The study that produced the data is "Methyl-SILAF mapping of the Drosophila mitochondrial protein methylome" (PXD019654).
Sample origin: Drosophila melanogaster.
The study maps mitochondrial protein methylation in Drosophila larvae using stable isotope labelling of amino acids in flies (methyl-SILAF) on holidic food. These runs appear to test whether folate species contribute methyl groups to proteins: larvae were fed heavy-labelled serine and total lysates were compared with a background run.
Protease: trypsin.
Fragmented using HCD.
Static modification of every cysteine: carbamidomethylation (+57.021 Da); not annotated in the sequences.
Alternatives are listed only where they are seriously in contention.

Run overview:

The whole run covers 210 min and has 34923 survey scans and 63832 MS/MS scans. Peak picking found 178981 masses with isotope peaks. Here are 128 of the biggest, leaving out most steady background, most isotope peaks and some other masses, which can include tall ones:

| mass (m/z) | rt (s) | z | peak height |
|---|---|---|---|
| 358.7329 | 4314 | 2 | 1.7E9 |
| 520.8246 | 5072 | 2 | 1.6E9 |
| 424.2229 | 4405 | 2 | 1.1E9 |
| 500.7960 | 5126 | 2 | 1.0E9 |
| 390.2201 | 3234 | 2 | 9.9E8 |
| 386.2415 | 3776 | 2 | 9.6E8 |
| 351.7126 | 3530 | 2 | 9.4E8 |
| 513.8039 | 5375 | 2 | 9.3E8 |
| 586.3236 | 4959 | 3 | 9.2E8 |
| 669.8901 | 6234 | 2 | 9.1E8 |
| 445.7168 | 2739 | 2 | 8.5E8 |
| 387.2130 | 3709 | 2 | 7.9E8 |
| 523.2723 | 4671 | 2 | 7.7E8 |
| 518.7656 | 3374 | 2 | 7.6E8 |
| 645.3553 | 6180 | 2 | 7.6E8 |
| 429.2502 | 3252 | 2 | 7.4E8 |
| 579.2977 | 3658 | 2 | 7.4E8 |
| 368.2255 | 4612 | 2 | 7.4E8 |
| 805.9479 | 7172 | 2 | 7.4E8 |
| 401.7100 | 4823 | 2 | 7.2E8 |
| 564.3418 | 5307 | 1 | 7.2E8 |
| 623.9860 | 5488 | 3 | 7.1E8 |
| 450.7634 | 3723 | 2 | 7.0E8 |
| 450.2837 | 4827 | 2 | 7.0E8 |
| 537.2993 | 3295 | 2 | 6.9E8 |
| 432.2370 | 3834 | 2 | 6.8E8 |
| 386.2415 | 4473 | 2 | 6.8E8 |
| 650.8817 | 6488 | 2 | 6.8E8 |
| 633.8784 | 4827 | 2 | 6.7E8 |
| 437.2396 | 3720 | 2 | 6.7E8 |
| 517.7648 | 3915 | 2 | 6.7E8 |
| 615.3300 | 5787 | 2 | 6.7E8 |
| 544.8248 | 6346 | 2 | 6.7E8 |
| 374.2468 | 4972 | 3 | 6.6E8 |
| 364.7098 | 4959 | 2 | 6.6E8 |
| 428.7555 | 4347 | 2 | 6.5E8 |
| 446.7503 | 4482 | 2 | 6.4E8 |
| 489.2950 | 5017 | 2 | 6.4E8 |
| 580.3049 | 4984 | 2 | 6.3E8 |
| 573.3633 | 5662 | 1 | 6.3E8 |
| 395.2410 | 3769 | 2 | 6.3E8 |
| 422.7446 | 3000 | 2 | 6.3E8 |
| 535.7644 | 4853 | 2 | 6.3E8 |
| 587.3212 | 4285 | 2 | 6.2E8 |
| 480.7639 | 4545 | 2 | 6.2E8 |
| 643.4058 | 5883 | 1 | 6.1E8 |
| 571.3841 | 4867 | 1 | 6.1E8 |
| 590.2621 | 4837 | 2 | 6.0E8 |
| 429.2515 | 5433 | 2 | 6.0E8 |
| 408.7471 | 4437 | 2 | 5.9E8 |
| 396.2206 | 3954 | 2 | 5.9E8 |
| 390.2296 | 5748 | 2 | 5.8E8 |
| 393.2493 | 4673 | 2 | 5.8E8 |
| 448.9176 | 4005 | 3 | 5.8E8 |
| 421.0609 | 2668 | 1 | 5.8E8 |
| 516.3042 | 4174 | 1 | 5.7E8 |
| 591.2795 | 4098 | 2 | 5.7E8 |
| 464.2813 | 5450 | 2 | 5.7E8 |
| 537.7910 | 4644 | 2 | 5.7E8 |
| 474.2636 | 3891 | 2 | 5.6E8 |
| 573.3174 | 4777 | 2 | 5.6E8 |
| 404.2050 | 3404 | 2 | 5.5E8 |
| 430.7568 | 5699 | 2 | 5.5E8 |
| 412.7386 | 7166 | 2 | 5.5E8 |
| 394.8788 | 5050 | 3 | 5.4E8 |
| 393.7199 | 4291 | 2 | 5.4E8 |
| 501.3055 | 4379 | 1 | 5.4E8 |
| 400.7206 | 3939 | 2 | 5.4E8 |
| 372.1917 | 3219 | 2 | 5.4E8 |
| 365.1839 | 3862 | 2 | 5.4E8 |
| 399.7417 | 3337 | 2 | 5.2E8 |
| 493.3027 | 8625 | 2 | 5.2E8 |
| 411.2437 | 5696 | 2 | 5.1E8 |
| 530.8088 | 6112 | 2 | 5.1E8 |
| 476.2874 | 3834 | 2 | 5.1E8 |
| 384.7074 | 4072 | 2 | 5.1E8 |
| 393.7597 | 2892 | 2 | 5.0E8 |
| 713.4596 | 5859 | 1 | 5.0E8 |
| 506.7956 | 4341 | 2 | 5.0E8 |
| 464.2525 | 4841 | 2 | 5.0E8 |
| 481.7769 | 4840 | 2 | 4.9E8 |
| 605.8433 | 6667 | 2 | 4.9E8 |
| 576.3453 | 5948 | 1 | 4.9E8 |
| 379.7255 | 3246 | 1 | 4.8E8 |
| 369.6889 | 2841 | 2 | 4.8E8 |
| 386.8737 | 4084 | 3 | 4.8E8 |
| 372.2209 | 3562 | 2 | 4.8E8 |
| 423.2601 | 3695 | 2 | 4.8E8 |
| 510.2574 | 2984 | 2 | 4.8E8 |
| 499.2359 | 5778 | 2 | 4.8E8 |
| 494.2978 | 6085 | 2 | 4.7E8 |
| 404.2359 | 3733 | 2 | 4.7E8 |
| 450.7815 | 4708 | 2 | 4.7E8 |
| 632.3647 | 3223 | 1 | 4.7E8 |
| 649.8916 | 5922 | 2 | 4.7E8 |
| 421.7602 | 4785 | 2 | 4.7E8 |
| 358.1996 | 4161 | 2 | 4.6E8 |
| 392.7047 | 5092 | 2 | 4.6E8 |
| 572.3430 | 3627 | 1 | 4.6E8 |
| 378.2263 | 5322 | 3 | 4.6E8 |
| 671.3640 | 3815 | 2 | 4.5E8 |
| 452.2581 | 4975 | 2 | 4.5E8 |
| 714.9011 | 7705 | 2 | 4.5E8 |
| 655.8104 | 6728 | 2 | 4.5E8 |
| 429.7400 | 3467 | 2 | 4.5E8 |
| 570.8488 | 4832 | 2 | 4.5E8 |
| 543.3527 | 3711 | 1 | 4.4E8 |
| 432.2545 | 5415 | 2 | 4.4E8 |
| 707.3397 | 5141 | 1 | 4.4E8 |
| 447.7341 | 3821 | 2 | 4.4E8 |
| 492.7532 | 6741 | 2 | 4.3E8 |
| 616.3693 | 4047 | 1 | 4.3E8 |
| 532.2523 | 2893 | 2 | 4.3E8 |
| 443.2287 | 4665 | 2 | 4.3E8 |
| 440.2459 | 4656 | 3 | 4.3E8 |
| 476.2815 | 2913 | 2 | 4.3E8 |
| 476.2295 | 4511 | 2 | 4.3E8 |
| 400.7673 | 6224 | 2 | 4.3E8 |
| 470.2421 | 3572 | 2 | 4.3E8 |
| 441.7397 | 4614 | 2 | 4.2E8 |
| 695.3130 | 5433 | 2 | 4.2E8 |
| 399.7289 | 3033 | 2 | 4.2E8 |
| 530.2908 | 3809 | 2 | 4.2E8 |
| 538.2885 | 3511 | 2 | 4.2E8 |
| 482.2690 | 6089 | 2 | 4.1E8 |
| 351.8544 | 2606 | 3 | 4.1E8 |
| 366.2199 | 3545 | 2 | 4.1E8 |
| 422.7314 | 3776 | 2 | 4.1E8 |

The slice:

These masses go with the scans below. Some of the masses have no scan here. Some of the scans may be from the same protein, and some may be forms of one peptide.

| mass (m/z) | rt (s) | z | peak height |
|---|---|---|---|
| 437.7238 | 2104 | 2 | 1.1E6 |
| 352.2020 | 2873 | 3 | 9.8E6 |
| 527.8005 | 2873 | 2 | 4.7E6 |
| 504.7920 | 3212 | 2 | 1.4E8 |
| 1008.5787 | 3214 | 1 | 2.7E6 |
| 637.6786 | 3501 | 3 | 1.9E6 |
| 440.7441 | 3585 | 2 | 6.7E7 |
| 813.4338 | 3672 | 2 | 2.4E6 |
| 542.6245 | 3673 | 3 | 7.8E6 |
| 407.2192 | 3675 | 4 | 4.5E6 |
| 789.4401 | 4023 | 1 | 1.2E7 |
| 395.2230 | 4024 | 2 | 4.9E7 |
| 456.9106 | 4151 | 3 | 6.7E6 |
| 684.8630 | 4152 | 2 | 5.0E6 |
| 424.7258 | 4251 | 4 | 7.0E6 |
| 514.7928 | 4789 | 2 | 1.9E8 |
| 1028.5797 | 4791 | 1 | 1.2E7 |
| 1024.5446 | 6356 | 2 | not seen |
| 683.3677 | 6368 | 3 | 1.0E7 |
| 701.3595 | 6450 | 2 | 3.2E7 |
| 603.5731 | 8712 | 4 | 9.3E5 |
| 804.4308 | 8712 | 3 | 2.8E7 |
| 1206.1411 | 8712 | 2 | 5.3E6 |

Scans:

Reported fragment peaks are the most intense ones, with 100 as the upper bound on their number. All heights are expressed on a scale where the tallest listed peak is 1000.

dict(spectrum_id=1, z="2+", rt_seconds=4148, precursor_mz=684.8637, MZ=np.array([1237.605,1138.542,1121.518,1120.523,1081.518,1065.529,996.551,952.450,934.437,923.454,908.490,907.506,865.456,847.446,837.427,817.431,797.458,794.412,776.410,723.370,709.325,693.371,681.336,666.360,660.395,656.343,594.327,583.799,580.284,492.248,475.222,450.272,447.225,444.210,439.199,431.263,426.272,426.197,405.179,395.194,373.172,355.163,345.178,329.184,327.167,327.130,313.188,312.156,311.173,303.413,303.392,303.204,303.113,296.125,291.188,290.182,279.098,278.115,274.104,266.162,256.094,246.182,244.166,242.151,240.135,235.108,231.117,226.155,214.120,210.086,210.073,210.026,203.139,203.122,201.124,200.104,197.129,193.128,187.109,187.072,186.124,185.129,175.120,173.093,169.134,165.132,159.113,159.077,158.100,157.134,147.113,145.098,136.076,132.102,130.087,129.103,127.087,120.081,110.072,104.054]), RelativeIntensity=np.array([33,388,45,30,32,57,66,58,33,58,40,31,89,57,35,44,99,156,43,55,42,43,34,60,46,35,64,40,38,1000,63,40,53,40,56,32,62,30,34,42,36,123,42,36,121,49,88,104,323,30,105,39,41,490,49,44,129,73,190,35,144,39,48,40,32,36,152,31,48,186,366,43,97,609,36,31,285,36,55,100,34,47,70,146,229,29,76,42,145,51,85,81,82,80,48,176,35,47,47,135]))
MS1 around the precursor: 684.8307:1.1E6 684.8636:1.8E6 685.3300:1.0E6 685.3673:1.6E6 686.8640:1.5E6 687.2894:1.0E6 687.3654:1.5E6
Annotation: 132.10 is y(1), 203.14 is y(2), 660.40 is y(6), 797.46 is y(7), 996.55 is y(9), 187.07 is b(2), 274.10 is b(3), 373.17 is b(4), 444.21 is b(5), 709.33 is b(7), 355.16 is b(7)^2, 837.43 is b(8), 952.45 is b(9), 1065.53 is b(10), 583.80 is b(11)^2, 1237.61 is b(12), 185.13 is y(2)-18, 907.51 is y(8)-18, 908.49 is y(8)-17, 256.09 is b(3)-18, 426.20 is b(5)-18, 934.44 is b(9)-18, 159.08 is a(2), 345.18 is a(4), 681.34 is a(7), 110.07 is H immonium
Best hit: ADSVAQHKDITAL - 99%
From: NADH dehydrogenase (Ubiquinone) 13 kDa B subunit (ND-13B, Q9VTB4)

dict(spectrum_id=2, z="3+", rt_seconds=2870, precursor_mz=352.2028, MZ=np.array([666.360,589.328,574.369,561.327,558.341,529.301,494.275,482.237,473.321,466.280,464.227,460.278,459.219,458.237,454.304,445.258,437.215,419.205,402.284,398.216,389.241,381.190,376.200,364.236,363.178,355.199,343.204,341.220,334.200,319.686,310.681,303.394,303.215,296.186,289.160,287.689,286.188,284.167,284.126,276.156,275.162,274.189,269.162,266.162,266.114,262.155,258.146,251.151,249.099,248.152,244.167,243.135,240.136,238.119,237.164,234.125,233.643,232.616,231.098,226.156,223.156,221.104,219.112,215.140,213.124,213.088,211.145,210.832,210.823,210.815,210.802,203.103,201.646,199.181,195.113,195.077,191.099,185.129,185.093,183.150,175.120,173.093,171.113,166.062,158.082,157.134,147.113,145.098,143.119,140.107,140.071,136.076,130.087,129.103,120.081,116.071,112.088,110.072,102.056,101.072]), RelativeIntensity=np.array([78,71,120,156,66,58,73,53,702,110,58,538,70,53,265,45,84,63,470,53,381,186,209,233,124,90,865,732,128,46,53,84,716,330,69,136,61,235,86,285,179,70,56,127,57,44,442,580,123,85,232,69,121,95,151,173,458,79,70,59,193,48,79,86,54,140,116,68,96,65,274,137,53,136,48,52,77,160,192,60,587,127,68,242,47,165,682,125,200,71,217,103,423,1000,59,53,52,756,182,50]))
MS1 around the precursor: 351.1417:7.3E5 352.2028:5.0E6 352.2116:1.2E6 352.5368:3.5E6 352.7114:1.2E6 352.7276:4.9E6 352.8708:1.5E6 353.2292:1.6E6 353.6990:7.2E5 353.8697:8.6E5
Annotation: 147.11 is y(1), 276.16 is y(2), 389.24 is y(3), 460.28 is y(4), 561.33 is y(5), 266.16 is b(2), 381.19 is b(3), 191.10 is b(3)^2, 494.28 is b(4), 666.36 is b(6), 129.10 is y(1)-18, 130.09 is y(1)-17, 258.15 is y(2)-18, 248.15 is b(2)-18, 363.18 is b(3)-18, 289.16 is b(5)-18^2, 466.28 is a(4), 102.06 is E immonium, 110.07 is H immonium
Best hit: HKDITALEK - 99%
From: NADH dehydrogenase (Ubiquinone) 13 kDa B subunit (ND-13B, Q9VTB4)

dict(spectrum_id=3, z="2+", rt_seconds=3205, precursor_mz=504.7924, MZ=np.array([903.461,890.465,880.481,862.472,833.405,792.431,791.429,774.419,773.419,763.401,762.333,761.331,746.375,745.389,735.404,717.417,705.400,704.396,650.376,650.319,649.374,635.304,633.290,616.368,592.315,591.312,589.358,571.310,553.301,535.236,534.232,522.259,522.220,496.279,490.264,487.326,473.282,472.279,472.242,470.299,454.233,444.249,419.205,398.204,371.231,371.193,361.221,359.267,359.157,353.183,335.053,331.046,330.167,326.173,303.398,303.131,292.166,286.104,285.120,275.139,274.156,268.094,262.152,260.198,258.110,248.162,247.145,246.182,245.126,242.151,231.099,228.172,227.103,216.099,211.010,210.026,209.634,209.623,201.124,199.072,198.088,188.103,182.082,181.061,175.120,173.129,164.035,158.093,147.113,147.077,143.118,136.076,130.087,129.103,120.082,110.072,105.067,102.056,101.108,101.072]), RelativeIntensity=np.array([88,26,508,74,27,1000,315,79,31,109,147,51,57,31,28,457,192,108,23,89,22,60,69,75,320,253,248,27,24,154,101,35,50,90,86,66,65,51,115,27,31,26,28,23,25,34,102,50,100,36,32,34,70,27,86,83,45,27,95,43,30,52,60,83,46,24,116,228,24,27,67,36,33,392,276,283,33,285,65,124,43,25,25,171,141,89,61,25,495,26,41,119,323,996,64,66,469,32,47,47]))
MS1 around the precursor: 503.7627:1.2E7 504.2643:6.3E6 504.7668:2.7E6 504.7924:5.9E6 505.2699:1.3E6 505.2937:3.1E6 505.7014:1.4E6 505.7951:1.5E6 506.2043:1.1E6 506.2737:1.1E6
Annotation: 147.11 is y(1), 246.18 is y(2), 359.27 is y(3), 487.33 is y(4), 616.37 is y(5), 717.42 is y(6), 880.48 is y(7), 292.17 is b(2), 522.26 is b(4), 650.32 is b(5), 763.40 is b(6), 862.47 is b(7), 129.10 is y(1)-18, 130.09 is y(1)-17, 228.17 is y(2)-18, 470.30 is y(4)-17, 274.16 is b(2)-18, 275.14 is b(2)-17, 633.29 is b(5)-17, 745.39 is b(6)-18, 746.38 is b(6)-17, 101.11 is a(1), 735.40 is a(6), 496.28 is p-17^2, 353.18 is internal-EQL-18, 359.16 is internal-TEQ, 371.19 is internal-EQL, 472.24 is internal-TEQL, 522.22 is internal-YTEQ, 101.07 is Q immonium, 102.06 is E immonium, 136.08 is Y immonium
Best hit: KYTEQLVK - 99%
From: NADH dehydrogenase (Ubiquinone) 13 kDa B subunit (ND-13B, Q9VTB4)

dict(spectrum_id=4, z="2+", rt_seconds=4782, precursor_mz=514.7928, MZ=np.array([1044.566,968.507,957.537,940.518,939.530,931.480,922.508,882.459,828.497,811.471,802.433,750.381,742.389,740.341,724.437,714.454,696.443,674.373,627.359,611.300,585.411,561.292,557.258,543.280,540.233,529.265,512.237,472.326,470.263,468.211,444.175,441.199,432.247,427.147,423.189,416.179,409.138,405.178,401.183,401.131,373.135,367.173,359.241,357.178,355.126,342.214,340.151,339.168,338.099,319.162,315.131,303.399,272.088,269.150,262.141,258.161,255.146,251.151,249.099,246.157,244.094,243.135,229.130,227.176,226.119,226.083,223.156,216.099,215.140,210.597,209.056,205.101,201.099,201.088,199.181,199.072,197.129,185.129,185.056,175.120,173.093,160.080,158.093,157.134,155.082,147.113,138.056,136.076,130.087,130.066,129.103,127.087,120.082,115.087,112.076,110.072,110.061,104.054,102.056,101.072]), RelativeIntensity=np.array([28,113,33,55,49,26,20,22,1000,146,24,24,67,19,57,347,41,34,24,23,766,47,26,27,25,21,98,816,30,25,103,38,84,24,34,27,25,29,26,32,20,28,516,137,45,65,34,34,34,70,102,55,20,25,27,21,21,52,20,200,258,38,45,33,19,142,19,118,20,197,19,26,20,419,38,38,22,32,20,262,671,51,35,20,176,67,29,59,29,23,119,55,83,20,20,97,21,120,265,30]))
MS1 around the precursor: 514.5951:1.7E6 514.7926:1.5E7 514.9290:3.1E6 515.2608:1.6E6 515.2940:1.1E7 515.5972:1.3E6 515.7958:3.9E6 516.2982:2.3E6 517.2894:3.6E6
Annotation: 175.12 is y(1), 246.16 is y(2), 359.24 is y(3), 472.33 is y(4), 585.41 is y(5), 714.45 is y(6), 828.50 is y(7), 957.54 is y(8), 201.09 is b(2), 315.13 is b(3), 444.18 is b(4), 557.26 is b(5), 158.09 is y(1)-17, 229.13 is y(2)-17, 342.21 is y(3)-17, 696.44 is y(6)-18, 811.47 is y(7)-17, 939.53 is y(8)-18, 940.52 is y(8)-17, 427.15 is b(4)-17, 540.23 is b(5)-17, 173.09 is a(2), 416.18 is a(4), 529.27 is a(5), 157.13 is internal-LA-28, 185.13 is internal-LA, 199.18 is internal-LI-28, 215.14 is internal-EL-28, 216.10 is internal-EN-28, 226.08 is internal-EN-18, 227.18 is internal-LI, 243.14 is internal-EL, 244.09 is internal-EN, 339.17 is internal-NEL-18, 355.13 is internal-ENE-18, 357.18 is internal-NEL, 373.14 is internal-ENE, 470.26 is internal-NELI, 102.06 is E immonium
Best hit: AENELILAR - 99%
From: NADH dehydrogenase (Ubiquinone) 13 kDa B subunit (ND-13B, Q9VTB4)

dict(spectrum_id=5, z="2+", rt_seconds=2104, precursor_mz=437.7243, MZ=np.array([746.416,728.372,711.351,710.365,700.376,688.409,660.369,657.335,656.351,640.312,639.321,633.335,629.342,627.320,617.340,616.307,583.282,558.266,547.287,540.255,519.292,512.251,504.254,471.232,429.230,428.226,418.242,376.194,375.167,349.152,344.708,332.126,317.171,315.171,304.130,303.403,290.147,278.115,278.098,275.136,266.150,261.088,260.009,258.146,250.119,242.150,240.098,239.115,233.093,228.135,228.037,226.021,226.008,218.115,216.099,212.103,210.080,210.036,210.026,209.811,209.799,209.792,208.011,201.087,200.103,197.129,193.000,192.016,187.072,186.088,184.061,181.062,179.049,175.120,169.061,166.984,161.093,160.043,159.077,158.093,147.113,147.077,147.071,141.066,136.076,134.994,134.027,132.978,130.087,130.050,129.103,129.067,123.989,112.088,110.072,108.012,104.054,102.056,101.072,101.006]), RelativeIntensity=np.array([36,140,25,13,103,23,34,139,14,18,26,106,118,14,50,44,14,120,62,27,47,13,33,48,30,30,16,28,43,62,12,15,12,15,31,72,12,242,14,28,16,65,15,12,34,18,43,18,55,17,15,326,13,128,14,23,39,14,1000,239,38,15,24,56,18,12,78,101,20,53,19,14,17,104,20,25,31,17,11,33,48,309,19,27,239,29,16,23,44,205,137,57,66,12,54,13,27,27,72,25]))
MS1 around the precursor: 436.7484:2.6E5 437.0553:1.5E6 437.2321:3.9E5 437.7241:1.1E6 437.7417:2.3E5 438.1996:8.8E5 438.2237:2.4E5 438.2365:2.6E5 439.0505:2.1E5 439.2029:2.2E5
Annotation: 147.08 is y(1), 218.12 is y(2), 471.23 is b(4), 558.27 is b(5), 657.34 is b(6), 728.37 is b(7), 129.07 is y(1)-18, 130.05 is y(1)-17, 200.10 is y(2)-18, 201.09 is y(2)-17, 540.26 is b(5)-18, 639.32 is b(6)-18, 640.31 is b(6)-17, 710.37 is b(7)-18, 711.35 is b(7)-17, 101.07 is a(1), 629.34 is a(6), 700.38 is a(7), 258.15 is internal-SVA, 112.09 is R-17 immonium
Best hit: QRADSVAQ - 95%
From: NADH dehydrogenase (Ubiquinone) 13 kDa B subunit (ND-13B, Q9VTB4)

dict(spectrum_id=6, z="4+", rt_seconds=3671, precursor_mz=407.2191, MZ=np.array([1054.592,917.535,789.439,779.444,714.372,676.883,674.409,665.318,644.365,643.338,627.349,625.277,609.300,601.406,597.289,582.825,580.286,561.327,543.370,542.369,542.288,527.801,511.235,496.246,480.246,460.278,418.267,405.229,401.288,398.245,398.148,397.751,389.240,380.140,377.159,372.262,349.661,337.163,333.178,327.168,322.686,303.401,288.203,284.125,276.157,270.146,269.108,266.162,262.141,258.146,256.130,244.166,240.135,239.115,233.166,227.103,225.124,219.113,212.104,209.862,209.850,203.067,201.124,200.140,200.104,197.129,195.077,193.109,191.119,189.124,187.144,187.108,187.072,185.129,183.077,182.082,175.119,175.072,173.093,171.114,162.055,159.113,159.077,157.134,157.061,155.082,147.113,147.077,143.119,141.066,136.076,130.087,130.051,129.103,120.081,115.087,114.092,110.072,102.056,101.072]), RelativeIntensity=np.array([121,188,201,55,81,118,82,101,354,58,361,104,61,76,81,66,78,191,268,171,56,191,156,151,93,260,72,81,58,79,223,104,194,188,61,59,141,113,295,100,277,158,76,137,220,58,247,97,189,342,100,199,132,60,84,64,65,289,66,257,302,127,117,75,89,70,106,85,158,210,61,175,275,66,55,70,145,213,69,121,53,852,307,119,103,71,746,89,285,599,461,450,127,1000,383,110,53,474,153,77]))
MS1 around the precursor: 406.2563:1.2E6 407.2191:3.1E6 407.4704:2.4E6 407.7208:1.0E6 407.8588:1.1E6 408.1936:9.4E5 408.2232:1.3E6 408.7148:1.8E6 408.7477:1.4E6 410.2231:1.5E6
Relative to scan 1, the neutral mass is about 257.13 Da heavier. Recurring here: scan 1's b(2). Shifted by that mass: scan 1's y(1) to 389.24 (y(3) here), y(2) to 460.28 (y(4) here), y(6) to 917.54 (y(8) here), y(7) to 1054.59 (y(9) here).
Annotation: 147.11 is y(1), 276.16 is y(2), 389.24 is y(3), 460.28 is y(4), 561.33 is y(5), 674.41 is y(6), 789.44 is y(7), 917.54 is y(8), 1054.59 is y(9), 527.80 is y(9)^2, 627.35 is y(11)^2, 676.88 is y(12)^2, 187.07 is b(2), 129.10 is y(1)-18, 130.09 is y(1)-17, 258.15 is y(2)-18, 582.83 is y(10)-18^2, 159.08 is a(2), 337.16 is internal-AQH, 101.07 is Q immonium, 102.06 is E immonium, 110.07 is H immonium
Best hit: ADSVAQHKDITALEK - 99%
From: NADH dehydrogenase (Ubiquinone) 13 kDa B subunit (ND-13B, Q9VTB4)
Further peaks fit a co-eluting peptide: HMELNTYADK [z=3] - 262.14 is y(2), 269.11 is b(2), 333.18 is y(3), 398.15 is b(3), 496.25 is y(4), 511.24 is b(4), 597.29 is y(5), 625.28 is b(5)

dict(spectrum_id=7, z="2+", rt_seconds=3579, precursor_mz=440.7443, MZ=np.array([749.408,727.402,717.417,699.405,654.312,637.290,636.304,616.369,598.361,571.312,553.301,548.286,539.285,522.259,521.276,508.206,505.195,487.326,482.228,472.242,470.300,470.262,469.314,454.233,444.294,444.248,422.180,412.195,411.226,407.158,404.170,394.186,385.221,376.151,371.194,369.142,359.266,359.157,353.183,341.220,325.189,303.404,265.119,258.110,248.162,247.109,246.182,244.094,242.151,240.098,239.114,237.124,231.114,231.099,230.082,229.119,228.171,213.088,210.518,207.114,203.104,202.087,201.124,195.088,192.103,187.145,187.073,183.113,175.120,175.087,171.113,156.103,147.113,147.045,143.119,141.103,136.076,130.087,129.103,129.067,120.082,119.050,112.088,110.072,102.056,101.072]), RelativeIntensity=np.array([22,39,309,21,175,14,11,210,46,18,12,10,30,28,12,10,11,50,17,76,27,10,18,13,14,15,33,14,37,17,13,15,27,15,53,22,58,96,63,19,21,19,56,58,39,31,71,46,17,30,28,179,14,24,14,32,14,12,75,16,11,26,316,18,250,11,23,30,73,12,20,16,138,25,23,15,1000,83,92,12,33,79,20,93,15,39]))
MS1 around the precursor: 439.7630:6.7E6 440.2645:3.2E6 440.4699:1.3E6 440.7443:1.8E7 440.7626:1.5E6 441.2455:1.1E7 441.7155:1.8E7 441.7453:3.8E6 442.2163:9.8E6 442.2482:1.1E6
Compared with scan 3, the neutral mass is about 128.10 Da lighter. Recurring here: scan 3's y(1), y(2), y(3), y(4), y(5) and y(6).
Annotation: 147.11 is y(1), 246.18 is y(2), 359.27 is y(3), 487.33 is y(4), 616.37 is y(5), 717.42 is y(6), 265.12 is b(2), 129.10 is y(1)-18, 130.09 is y(1)-17, 228.17 is y(2)-18, 469.31 is y(4)-18, 470.30 is y(4)-17, 598.36 is y(5)-18, 699.41 is y(6)-18, 247.11 is b(2)-18, 376.15 is b(3)-18, 505.20 is b(4)-17, 237.12 is a(2), 203.10 is internal-TE-28, 213.09 is internal-TE-18, 231.10 is internal-TE, 240.10 is internal-EQ-18, 242.15 is internal-QL, 258.11 is internal-EQ, 341.22 is internal-QLV, 353.18 is internal-EQL-18, 359.16 is internal-TEQ, 371.19 is internal-EQL, 470.26 is internal-EQLV, 472.24 is internal-TEQL, 101.07 is Q immonium, 102.06 is E immonium, 136.08 is Y immonium
Best hit: YTEQLVK - 99%
From: NADH dehydrogenase (Ubiquinone) 13 kDa B subunit (ND-13B, Q9VTB4)

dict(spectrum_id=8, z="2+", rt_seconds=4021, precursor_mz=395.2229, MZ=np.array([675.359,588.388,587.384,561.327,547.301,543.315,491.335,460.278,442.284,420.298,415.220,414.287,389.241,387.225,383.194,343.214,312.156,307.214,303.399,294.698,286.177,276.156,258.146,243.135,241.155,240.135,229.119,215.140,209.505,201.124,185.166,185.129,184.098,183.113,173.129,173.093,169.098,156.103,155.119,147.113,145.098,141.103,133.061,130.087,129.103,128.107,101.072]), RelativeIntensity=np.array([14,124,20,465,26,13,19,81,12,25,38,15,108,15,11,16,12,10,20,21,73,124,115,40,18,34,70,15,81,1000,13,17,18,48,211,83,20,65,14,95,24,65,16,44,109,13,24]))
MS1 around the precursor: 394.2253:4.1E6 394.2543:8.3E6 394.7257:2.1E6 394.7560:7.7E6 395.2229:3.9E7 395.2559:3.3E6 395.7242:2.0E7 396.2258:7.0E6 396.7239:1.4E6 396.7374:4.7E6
Against scan 2, this peptide measures about 265.16 Da lighter. The peaks in common include scan 2's y(1), y(2), y(3), y(4) and y(5). Moved by the same mass: that scan's b(4) to 229.12 (b(2) here).
Annotation: 147.11 is y(1), 276.16 is y(2), 389.24 is y(3), 460.28 is y(4), 561.33 is y(5), 229.12 is b(2), 129.10 is y(1)-18, 130.09 is y(1)-17, 258.15 is y(2)-18, 543.32 is y(5)-18, 312.16 is b(3)-18, 383.19 is b(4)-18, 201.12 is a(2), 145.10 is internal-TA-28, 173.09 is internal-TA, 185.13 is internal-AL, 215.14 is internal-IT, 243.14 is internal-LE, 286.18 is internal-ITA, 415.22 is internal-TALE
Best hit: DITALEK - 99%
From: NADH dehydrogenase (Ubiquinone) 13 kDa B subunit (ND-13B, Q9VTB4)

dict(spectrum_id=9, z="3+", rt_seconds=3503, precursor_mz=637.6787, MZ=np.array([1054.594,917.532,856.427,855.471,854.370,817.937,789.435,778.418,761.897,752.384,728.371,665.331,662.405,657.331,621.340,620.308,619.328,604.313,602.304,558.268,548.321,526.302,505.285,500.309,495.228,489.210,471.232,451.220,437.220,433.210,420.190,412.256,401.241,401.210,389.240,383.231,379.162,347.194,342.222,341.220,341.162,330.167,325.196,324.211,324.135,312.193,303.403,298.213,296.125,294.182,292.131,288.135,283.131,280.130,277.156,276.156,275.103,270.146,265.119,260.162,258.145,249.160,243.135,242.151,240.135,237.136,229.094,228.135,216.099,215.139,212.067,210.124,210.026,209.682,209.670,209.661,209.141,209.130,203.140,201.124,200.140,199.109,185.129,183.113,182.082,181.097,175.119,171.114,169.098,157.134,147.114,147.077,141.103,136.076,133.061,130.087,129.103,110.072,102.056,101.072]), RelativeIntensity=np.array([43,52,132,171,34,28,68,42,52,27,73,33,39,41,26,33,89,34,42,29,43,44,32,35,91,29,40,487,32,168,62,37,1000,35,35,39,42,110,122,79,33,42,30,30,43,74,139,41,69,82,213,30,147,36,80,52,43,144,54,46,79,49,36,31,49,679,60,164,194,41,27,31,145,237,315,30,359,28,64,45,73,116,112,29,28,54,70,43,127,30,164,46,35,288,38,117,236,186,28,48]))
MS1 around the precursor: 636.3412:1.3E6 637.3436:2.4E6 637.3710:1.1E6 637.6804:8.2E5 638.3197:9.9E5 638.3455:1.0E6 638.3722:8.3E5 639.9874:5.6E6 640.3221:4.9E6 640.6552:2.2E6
Annotation: 147.11 is y(1), 276.16 is y(2), 389.24 is y(3), 789.44 is y(7), 917.53 is y(8), 1054.59 is y(9), 471.23 is b(4), 558.27 is b(5), 657.33 is b(6), 728.37 is b(7), 856.43 is b(8), 817.94 is b(15)^2, 129.10 is y(1)-18, 130.09 is y(1)-17, 258.15 is y(2)-18, 752.38 is b(14)-18^2, 101.07 is a(1), 102.06 is E immonium, 110.07 is H immonium
Best hit: QRADSVAQHKDITALEK as its M+1 isotope - 90%
From: NADH dehydrogenase (Ubiquinone) 13 kDa B subunit (ND-13B, Q9VTB4)

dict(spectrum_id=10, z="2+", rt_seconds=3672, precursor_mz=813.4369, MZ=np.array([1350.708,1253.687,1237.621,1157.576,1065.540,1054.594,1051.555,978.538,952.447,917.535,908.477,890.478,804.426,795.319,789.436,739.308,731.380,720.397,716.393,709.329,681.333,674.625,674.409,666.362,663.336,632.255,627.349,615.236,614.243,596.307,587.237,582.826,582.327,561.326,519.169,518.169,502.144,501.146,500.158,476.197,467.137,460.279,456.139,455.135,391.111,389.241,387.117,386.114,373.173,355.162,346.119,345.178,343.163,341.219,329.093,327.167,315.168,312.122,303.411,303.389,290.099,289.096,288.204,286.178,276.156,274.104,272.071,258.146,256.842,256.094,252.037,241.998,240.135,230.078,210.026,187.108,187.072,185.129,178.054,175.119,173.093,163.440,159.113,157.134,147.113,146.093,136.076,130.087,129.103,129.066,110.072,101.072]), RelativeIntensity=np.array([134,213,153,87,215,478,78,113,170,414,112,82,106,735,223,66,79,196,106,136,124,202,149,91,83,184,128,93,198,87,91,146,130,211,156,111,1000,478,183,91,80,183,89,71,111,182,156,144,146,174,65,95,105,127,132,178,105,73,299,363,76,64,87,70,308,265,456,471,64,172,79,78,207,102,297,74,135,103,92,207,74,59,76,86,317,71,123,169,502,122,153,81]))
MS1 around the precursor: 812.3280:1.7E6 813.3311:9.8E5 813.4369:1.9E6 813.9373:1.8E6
The same neutral mass as scan 6, in a different charge state and at about the same time. The peaks in common include scan 6's y(3), y(4), y(5), y(6), y(7), y(8), y(9) and y(11)^2.
Annotation: 147.11 is y(1), 276.16 is y(2), 389.24 is y(3), 460.28 is y(4), 561.33 is y(5), 674.41 is y(6), 789.44 is y(7), 917.54 is y(8), 1054.59 is y(9), 1253.69 is y(11), 627.35 is y(11)^2, 720.40 is y(13)^2, 187.07 is b(2), 274.10 is b(3), 373.17 is b(4), 709.33 is b(7), 952.45 is b(9), 1065.54 is b(10), 1237.62 is b(12), 1350.71 is b(13), 129.10 is y(1)-18, 130.09 is y(1)-17, 258.15 is y(2)-18, 582.83 is y(10)-18^2, 256.09 is b(3)-18, 345.18 is a(4), 681.33 is a(7), 804.43 is p-18^2, 286.18 is internal-ITA, 101.07 is Q immonium, 110.07 is H immonium
Best hit: ADSVAQHKDITALEK - 90%
From: NADH dehydrogenase (Ubiquinone) 13 kDa B subunit (ND-13B, Q9VTB4)

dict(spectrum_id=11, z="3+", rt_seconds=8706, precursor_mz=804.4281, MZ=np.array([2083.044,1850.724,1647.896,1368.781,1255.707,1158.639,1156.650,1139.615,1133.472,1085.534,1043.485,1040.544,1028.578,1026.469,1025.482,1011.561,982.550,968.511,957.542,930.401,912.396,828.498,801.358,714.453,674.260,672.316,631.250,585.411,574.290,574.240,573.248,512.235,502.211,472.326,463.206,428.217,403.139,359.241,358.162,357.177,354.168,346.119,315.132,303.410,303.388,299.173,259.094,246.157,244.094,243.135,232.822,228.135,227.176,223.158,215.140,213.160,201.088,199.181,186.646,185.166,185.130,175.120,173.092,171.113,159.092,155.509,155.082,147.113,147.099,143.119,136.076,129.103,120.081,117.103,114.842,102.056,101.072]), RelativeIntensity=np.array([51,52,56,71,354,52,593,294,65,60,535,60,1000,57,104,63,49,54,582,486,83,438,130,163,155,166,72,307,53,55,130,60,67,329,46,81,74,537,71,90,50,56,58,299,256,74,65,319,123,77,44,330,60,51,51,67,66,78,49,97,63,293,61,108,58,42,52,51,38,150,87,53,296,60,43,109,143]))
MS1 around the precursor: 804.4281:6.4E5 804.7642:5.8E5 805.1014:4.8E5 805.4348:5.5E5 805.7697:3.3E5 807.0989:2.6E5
Against scan 4, the neutral mass is about 1382.69 Da heavier. Shared peaks include that scan's y(1), y(2), y(3), y(4), y(5), y(6), y(7) and y(8).
Annotation: 175.12 is y(1), 246.16 is y(2), 359.24 is y(3), 472.33 is y(4), 585.41 is y(5), 714.45 is y(6), 828.50 is y(7), 957.54 is y(8), 1028.58 is y(9), 1255.71 is y(11), 1368.78 is y(12), 171.11 is b(2), 228.14 is b(3), 573.25 is b(6), 672.32 is b(7), 801.36 is b(8), 930.40 is b(9), 1043.49 is b(10), 1139.62 is y(10)-17, 912.40 is b(9)-18, 1025.48 is b(10)-18, 1026.47 is b(10)-17, 143.12 is a(2), 173.09 is internal-AE-28, 185.13 is internal-LA, 185.17 is internal-IV-28, 199.18 is internal-LI-28, 201.09 is internal-AE, 213.16 is internal-IV, 215.14 is internal-EL-28, 227.18 is internal-LI, 243.14 is internal-EL, 244.09 is internal-EN, 259.09 is internal-EE, 299.17 is internal-VQA, 315.13 is internal-AEN, 346.12 is internal-CGQ, 357.18 is internal-QVE, 358.16 is internal-VEE, 403.14 is internal-GCGQ, 428.22 is internal-VQAE, 101.07 is Q immonium, 102.06 is E immonium
Best hit: AVGCGQVEELIVQAENELILAR - 99%
From: NADH dehydrogenase (Ubiquinone) 13 kDa B subunit (ND-13B, Q9VTB4)

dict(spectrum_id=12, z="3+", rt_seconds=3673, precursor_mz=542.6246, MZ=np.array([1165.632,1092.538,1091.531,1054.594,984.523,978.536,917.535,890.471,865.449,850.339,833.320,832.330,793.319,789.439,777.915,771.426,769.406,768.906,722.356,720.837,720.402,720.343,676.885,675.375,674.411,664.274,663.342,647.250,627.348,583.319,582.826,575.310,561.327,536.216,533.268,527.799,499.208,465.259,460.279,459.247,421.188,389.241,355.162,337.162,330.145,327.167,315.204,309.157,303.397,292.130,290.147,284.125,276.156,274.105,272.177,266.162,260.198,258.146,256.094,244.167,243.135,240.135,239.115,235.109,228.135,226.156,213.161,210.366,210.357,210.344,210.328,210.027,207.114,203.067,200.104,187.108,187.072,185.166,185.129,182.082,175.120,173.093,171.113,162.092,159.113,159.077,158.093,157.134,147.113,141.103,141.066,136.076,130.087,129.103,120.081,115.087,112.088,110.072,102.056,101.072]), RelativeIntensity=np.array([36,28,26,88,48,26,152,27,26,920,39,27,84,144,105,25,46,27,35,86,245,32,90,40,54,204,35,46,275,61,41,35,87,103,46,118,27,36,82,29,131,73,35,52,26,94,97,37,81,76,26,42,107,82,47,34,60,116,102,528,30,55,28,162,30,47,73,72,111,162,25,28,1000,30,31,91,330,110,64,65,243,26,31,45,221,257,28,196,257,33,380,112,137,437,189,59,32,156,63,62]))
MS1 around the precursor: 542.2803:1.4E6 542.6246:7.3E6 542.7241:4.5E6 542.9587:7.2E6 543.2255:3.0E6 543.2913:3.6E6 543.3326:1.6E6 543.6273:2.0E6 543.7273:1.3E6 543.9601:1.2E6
The same neutral mass as scan 6, at another charge and at about the same time. The peaks in common include scan 6's y(5), y(6), y(7), y(8), y(9), y(9)^2, y(11)^2 and y(12)^2.
Annotation: 147.11 is y(1), 276.16 is y(2), 389.24 is y(3), 460.28 is y(4), 561.33 is y(5), 674.41 is y(6), 789.44 is y(7), 917.54 is y(8), 1054.59 is y(9), 527.80 is y(9)^2, 627.35 is y(11)^2, 676.89 is y(12)^2, 720.40 is y(13)^2, 777.92 is y(14)^2, 187.07 is b(2), 274.11 is b(3), 533.27 is b(10)^2, 129.10 is y(1)-18, 130.09 is y(1)-17, 258.15 is y(2)-18, 771.43 is y(7)-18, 1165.63 is y(10)-17, 582.83 is y(10)-18^2, 583.32 is y(10)-17^2, 768.91 is y(14)-18^2, 769.41 is y(14)-17^2, 256.09 is b(3)-18, 159.08 is a(2), 337.16 is internal-AQH, 465.26 is internal-AQHK, 101.07 is Q immonium, 102.06 is E immonium, 110.07 is H immonium
Best hit: ADSVAQHKDITALEK - 99%
From: NADH dehydrogenase (Ubiquinone) 13 kDa B subunit (ND-13B, Q9VTB4)

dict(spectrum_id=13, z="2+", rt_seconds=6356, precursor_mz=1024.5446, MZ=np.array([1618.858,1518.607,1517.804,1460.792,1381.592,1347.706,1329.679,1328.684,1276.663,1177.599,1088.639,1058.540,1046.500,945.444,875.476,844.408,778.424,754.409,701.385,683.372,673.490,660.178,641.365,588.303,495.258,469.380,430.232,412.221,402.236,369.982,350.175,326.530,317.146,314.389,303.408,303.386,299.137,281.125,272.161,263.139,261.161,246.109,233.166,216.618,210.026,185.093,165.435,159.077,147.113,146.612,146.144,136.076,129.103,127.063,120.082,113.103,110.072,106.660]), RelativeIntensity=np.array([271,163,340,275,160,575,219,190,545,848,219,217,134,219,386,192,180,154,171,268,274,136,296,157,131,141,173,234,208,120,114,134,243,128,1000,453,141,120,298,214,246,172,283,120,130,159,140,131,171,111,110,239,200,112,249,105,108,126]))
Annotation: 641.37 is y(6), 778.42 is y(7), 875.48 is y(8), 1177.60 is y(11), 1276.66 is y(12), 1347.71 is y(13), 1460.79 is y(14), 1517.80 is y(15), 1618.86 is y(16), 159.08 is b(2), 317.15 is b(4), 430.23 is b(5), 588.30 is b(7), 701.39 is b(8), 272.16 is y(3)-18, 299.14 is b(4)-18, 412.22 is b(5)-18, 683.37 is b(8)-18, 754.41 is b(9)-18, 402.24 is a(5), 246.11 is internal-STG, 110.07 is H immonium
Best hit: ASTGLTGLAVSTNPHHTLSAL - 99%
From: NADH dehydrogenase (Ubiquinone) 13 kDa B subunit (ND-13B, Q9VTB4)

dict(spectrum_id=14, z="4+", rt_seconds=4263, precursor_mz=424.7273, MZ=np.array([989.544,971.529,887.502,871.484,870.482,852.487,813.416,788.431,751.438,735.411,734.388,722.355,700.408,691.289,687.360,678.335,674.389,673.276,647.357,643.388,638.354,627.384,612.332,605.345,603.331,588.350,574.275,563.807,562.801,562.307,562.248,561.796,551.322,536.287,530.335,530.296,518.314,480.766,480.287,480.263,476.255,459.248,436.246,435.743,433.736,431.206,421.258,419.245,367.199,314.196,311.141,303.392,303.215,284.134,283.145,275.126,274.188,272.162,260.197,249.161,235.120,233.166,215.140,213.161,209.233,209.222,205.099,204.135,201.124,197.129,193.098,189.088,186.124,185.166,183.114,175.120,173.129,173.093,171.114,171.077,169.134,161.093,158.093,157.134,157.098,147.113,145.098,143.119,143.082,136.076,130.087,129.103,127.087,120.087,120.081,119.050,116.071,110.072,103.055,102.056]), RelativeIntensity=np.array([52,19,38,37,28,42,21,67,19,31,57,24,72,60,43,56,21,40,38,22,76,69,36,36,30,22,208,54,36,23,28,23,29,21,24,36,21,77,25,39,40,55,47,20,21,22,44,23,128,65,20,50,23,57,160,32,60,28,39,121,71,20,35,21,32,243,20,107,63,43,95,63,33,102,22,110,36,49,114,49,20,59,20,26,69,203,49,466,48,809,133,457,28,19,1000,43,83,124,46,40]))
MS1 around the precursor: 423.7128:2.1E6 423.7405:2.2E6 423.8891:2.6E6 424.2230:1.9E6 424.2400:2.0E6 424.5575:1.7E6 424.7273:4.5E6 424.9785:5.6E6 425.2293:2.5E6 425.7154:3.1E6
Annotation: 147.11 is y(1), 204.14 is y(2), 367.20 is y(3), 480.29 is y(4), 551.32 is y(5), 638.35 is y(6), 751.44 is y(7), 852.49 is y(8), 989.54 is y(9), 563.81 is y(10)^2, 612.33 is y(11)^2, 171.11 is b(2), 129.10 is y(1)-18, 130.09 is y(1)-17, 186.12 is y(2)-18, 971.53 is y(9)-18, 603.33 is y(11)-18^2, 143.12 is a(2), 272.16 is internal-LSA, 110.07 is H immonium, 136.08 is Y immonium
Best hit: AVSTNPHHTLSALYGK - 99%
From: NADH dehydrogenase (Ubiquinone) 13 kDa B subunit (ND-13B, Q9VTB4)

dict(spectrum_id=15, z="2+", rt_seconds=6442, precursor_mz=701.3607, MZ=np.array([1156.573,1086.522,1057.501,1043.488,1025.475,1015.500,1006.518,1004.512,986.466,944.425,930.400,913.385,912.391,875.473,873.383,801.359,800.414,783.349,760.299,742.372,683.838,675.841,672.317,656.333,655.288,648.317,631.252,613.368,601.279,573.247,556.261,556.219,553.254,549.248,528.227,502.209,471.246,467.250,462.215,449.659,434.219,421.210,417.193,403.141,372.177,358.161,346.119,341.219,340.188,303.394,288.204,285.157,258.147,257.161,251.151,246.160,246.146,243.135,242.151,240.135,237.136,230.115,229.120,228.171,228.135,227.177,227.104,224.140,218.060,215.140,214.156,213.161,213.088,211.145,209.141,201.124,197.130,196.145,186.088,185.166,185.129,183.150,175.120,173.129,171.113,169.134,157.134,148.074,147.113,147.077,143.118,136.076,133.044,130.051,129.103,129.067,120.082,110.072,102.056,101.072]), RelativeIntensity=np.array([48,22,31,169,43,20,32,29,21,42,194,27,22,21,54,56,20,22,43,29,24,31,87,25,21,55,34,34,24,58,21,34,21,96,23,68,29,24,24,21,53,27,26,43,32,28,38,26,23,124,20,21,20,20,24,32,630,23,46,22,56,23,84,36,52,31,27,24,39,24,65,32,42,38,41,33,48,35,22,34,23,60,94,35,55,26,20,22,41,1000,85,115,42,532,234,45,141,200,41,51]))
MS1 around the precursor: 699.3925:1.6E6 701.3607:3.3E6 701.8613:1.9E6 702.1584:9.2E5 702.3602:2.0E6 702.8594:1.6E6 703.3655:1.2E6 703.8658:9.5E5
Compared with scan 11, this peptide measures about 1009.56 Da lighter. The peaks in common include scan 11's b(2), b(3), b(6), b(7), b(8), b(9) and b(10). Moved by the same mass: scan 11's y(11) to 246.15 (y(2) here).
Annotation: 147.08 is y(1), 246.15 is y(2), 171.11 is b(2), 228.14 is b(3), 573.25 is b(6), 672.32 is b(7), 801.36 is b(8), 930.40 is b(9), 1043.49 is b(10), 1156.57 is b(11), 129.07 is y(1)-18, 130.05 is y(1)-17, 229.12 is y(2)-17, 341.22 is y(3)-18, 556.22 is b(6)-17, 655.29 is b(7)-17, 783.35 is b(8)-18, 912.39 is b(9)-18, 1025.48 is b(10)-18, 143.12 is a(2), 185.17 is internal-IV-28, 186.09 is internal-GQ, 213.16 is internal-IV, 215.14 is internal-EL-28, 218.06 is internal-GC, 227.18 is internal-LI, 243.14 is internal-EL, 285.16 is internal-GQV, 346.12 is internal-CGQ, 358.16 is internal-VEE, 372.18 is internal-EEL, 403.14 is internal-GCGQ, 471.25 is internal-VEEL, 101.07 is Q immonium, 102.06 is E immonium, 133.04 is C(cam) immonium
Best hit: AVGCGQVEELIVQ - 99%
From: NADH dehydrogenase (Ubiquinone) 13 kDa B subunit (ND-13B, Q9VTB4)

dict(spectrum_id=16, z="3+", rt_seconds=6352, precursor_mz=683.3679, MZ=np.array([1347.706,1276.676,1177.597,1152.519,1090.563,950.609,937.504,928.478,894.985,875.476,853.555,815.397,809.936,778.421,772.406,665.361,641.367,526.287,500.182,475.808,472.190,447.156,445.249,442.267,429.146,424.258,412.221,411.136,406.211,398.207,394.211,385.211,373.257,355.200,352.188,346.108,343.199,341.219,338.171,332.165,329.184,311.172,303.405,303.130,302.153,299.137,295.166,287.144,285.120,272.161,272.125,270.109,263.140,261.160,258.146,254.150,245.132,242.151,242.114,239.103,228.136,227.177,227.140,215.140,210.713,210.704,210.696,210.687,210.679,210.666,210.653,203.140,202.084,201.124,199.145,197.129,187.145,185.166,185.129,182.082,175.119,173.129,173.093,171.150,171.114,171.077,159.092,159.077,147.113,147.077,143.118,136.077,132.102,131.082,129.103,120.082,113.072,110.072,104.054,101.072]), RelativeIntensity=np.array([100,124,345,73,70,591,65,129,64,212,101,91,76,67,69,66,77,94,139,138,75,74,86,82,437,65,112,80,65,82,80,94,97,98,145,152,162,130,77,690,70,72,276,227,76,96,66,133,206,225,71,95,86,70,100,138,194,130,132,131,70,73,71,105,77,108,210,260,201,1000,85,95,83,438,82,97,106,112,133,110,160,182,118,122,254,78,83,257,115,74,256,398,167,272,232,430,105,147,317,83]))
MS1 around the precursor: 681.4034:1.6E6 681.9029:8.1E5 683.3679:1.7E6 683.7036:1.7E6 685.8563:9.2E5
The same neutral mass as scan 13, in a different charge state and at about the same time. Recurring here: scan 13's b(2), y(6), y(7), y(8), y(11), y(12) and y(13).
Annotation: 132.10 is y(1), 203.14 is y(2), 641.37 is y(6), 778.42 is y(7), 875.48 is y(8), 1090.56 is y(10), 1177.60 is y(11), 1276.68 is y(12), 1347.71 is y(13), 809.94 is y(16)^2, 894.99 is y(18)^2, 159.08 is b(2), 185.13 is y(2)-18, 272.16 is y(3)-18, 665.36 is y(13)-18^2, 242.11 is b(3)-18, 299.14 is b(4)-18, 412.22 is b(5)-18, 131.08 is a(2), 110.07 is H immonium
Best hit: ASTGLTGLAVSTNPHHTLSAL - 99%
From: NADH dehydrogenase (Ubiquinone) 13 kDa B subunit (ND-13B, Q9VTB4)

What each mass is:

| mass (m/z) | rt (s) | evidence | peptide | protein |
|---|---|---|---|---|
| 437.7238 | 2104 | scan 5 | QRADSVAQ | ND-13B |
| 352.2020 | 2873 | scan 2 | HKDITALEK | ND-13B |
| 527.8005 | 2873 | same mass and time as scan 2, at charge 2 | HKDITALEK | ND-13B |
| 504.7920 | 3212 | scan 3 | KYTEQLVK | ND-13B |
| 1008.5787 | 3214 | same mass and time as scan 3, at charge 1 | KYTEQLVK | ND-13B |
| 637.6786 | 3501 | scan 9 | QRADSVAQHKDITALEK as its M+1 isotope | ND-13B |
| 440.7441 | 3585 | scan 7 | YTEQLVK | ND-13B |
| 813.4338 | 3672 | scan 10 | ADSVAQHKDITALEK | ND-13B |
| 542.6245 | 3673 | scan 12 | ADSVAQHKDITALEK | ND-13B |
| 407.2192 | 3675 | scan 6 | ADSVAQHKDITALEK | ND-13B |
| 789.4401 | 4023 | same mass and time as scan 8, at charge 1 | DITALEK | ND-13B |
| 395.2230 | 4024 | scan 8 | DITALEK | ND-13B |
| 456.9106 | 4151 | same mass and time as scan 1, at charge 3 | ADSVAQHKDITAL | ND-13B |
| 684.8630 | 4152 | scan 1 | ADSVAQHKDITAL | ND-13B |
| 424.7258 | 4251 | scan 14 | AVSTNPHHTLSALYGK | ND-13B |
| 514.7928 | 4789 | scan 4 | AENELILAR | ND-13B |
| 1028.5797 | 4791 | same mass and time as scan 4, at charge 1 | AENELILAR | ND-13B |
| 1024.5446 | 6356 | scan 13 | ASTGLTGLAVSTNPHHTLSAL | ND-13B |
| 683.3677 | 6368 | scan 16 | ASTGLTGLAVSTNPHHTLSAL | ND-13B |
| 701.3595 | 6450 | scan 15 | AVGCGQVEELIVQ | ND-13B |
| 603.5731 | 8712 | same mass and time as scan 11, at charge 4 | AVGCGQVEELIVQAENELILAR | ND-13B |
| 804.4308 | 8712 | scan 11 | AVGCGQVEELIVQAENELILAR | ND-13B |
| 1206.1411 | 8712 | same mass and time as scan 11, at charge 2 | AVGCGQVEELIVQAENELILAR | ND-13B |

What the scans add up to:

- Scans 1, 2, 3, 4, 5, 6, 7, 8, 9, 10, 11, 12, 13, 14, 15 and 16: 13 peptides of NADH dehydrogenase (Ubiquinone) 13 kDa B subunit (ND-13B, Q9VTB4). These scans cover residues 7-30 and 46-92 of its 124 residues.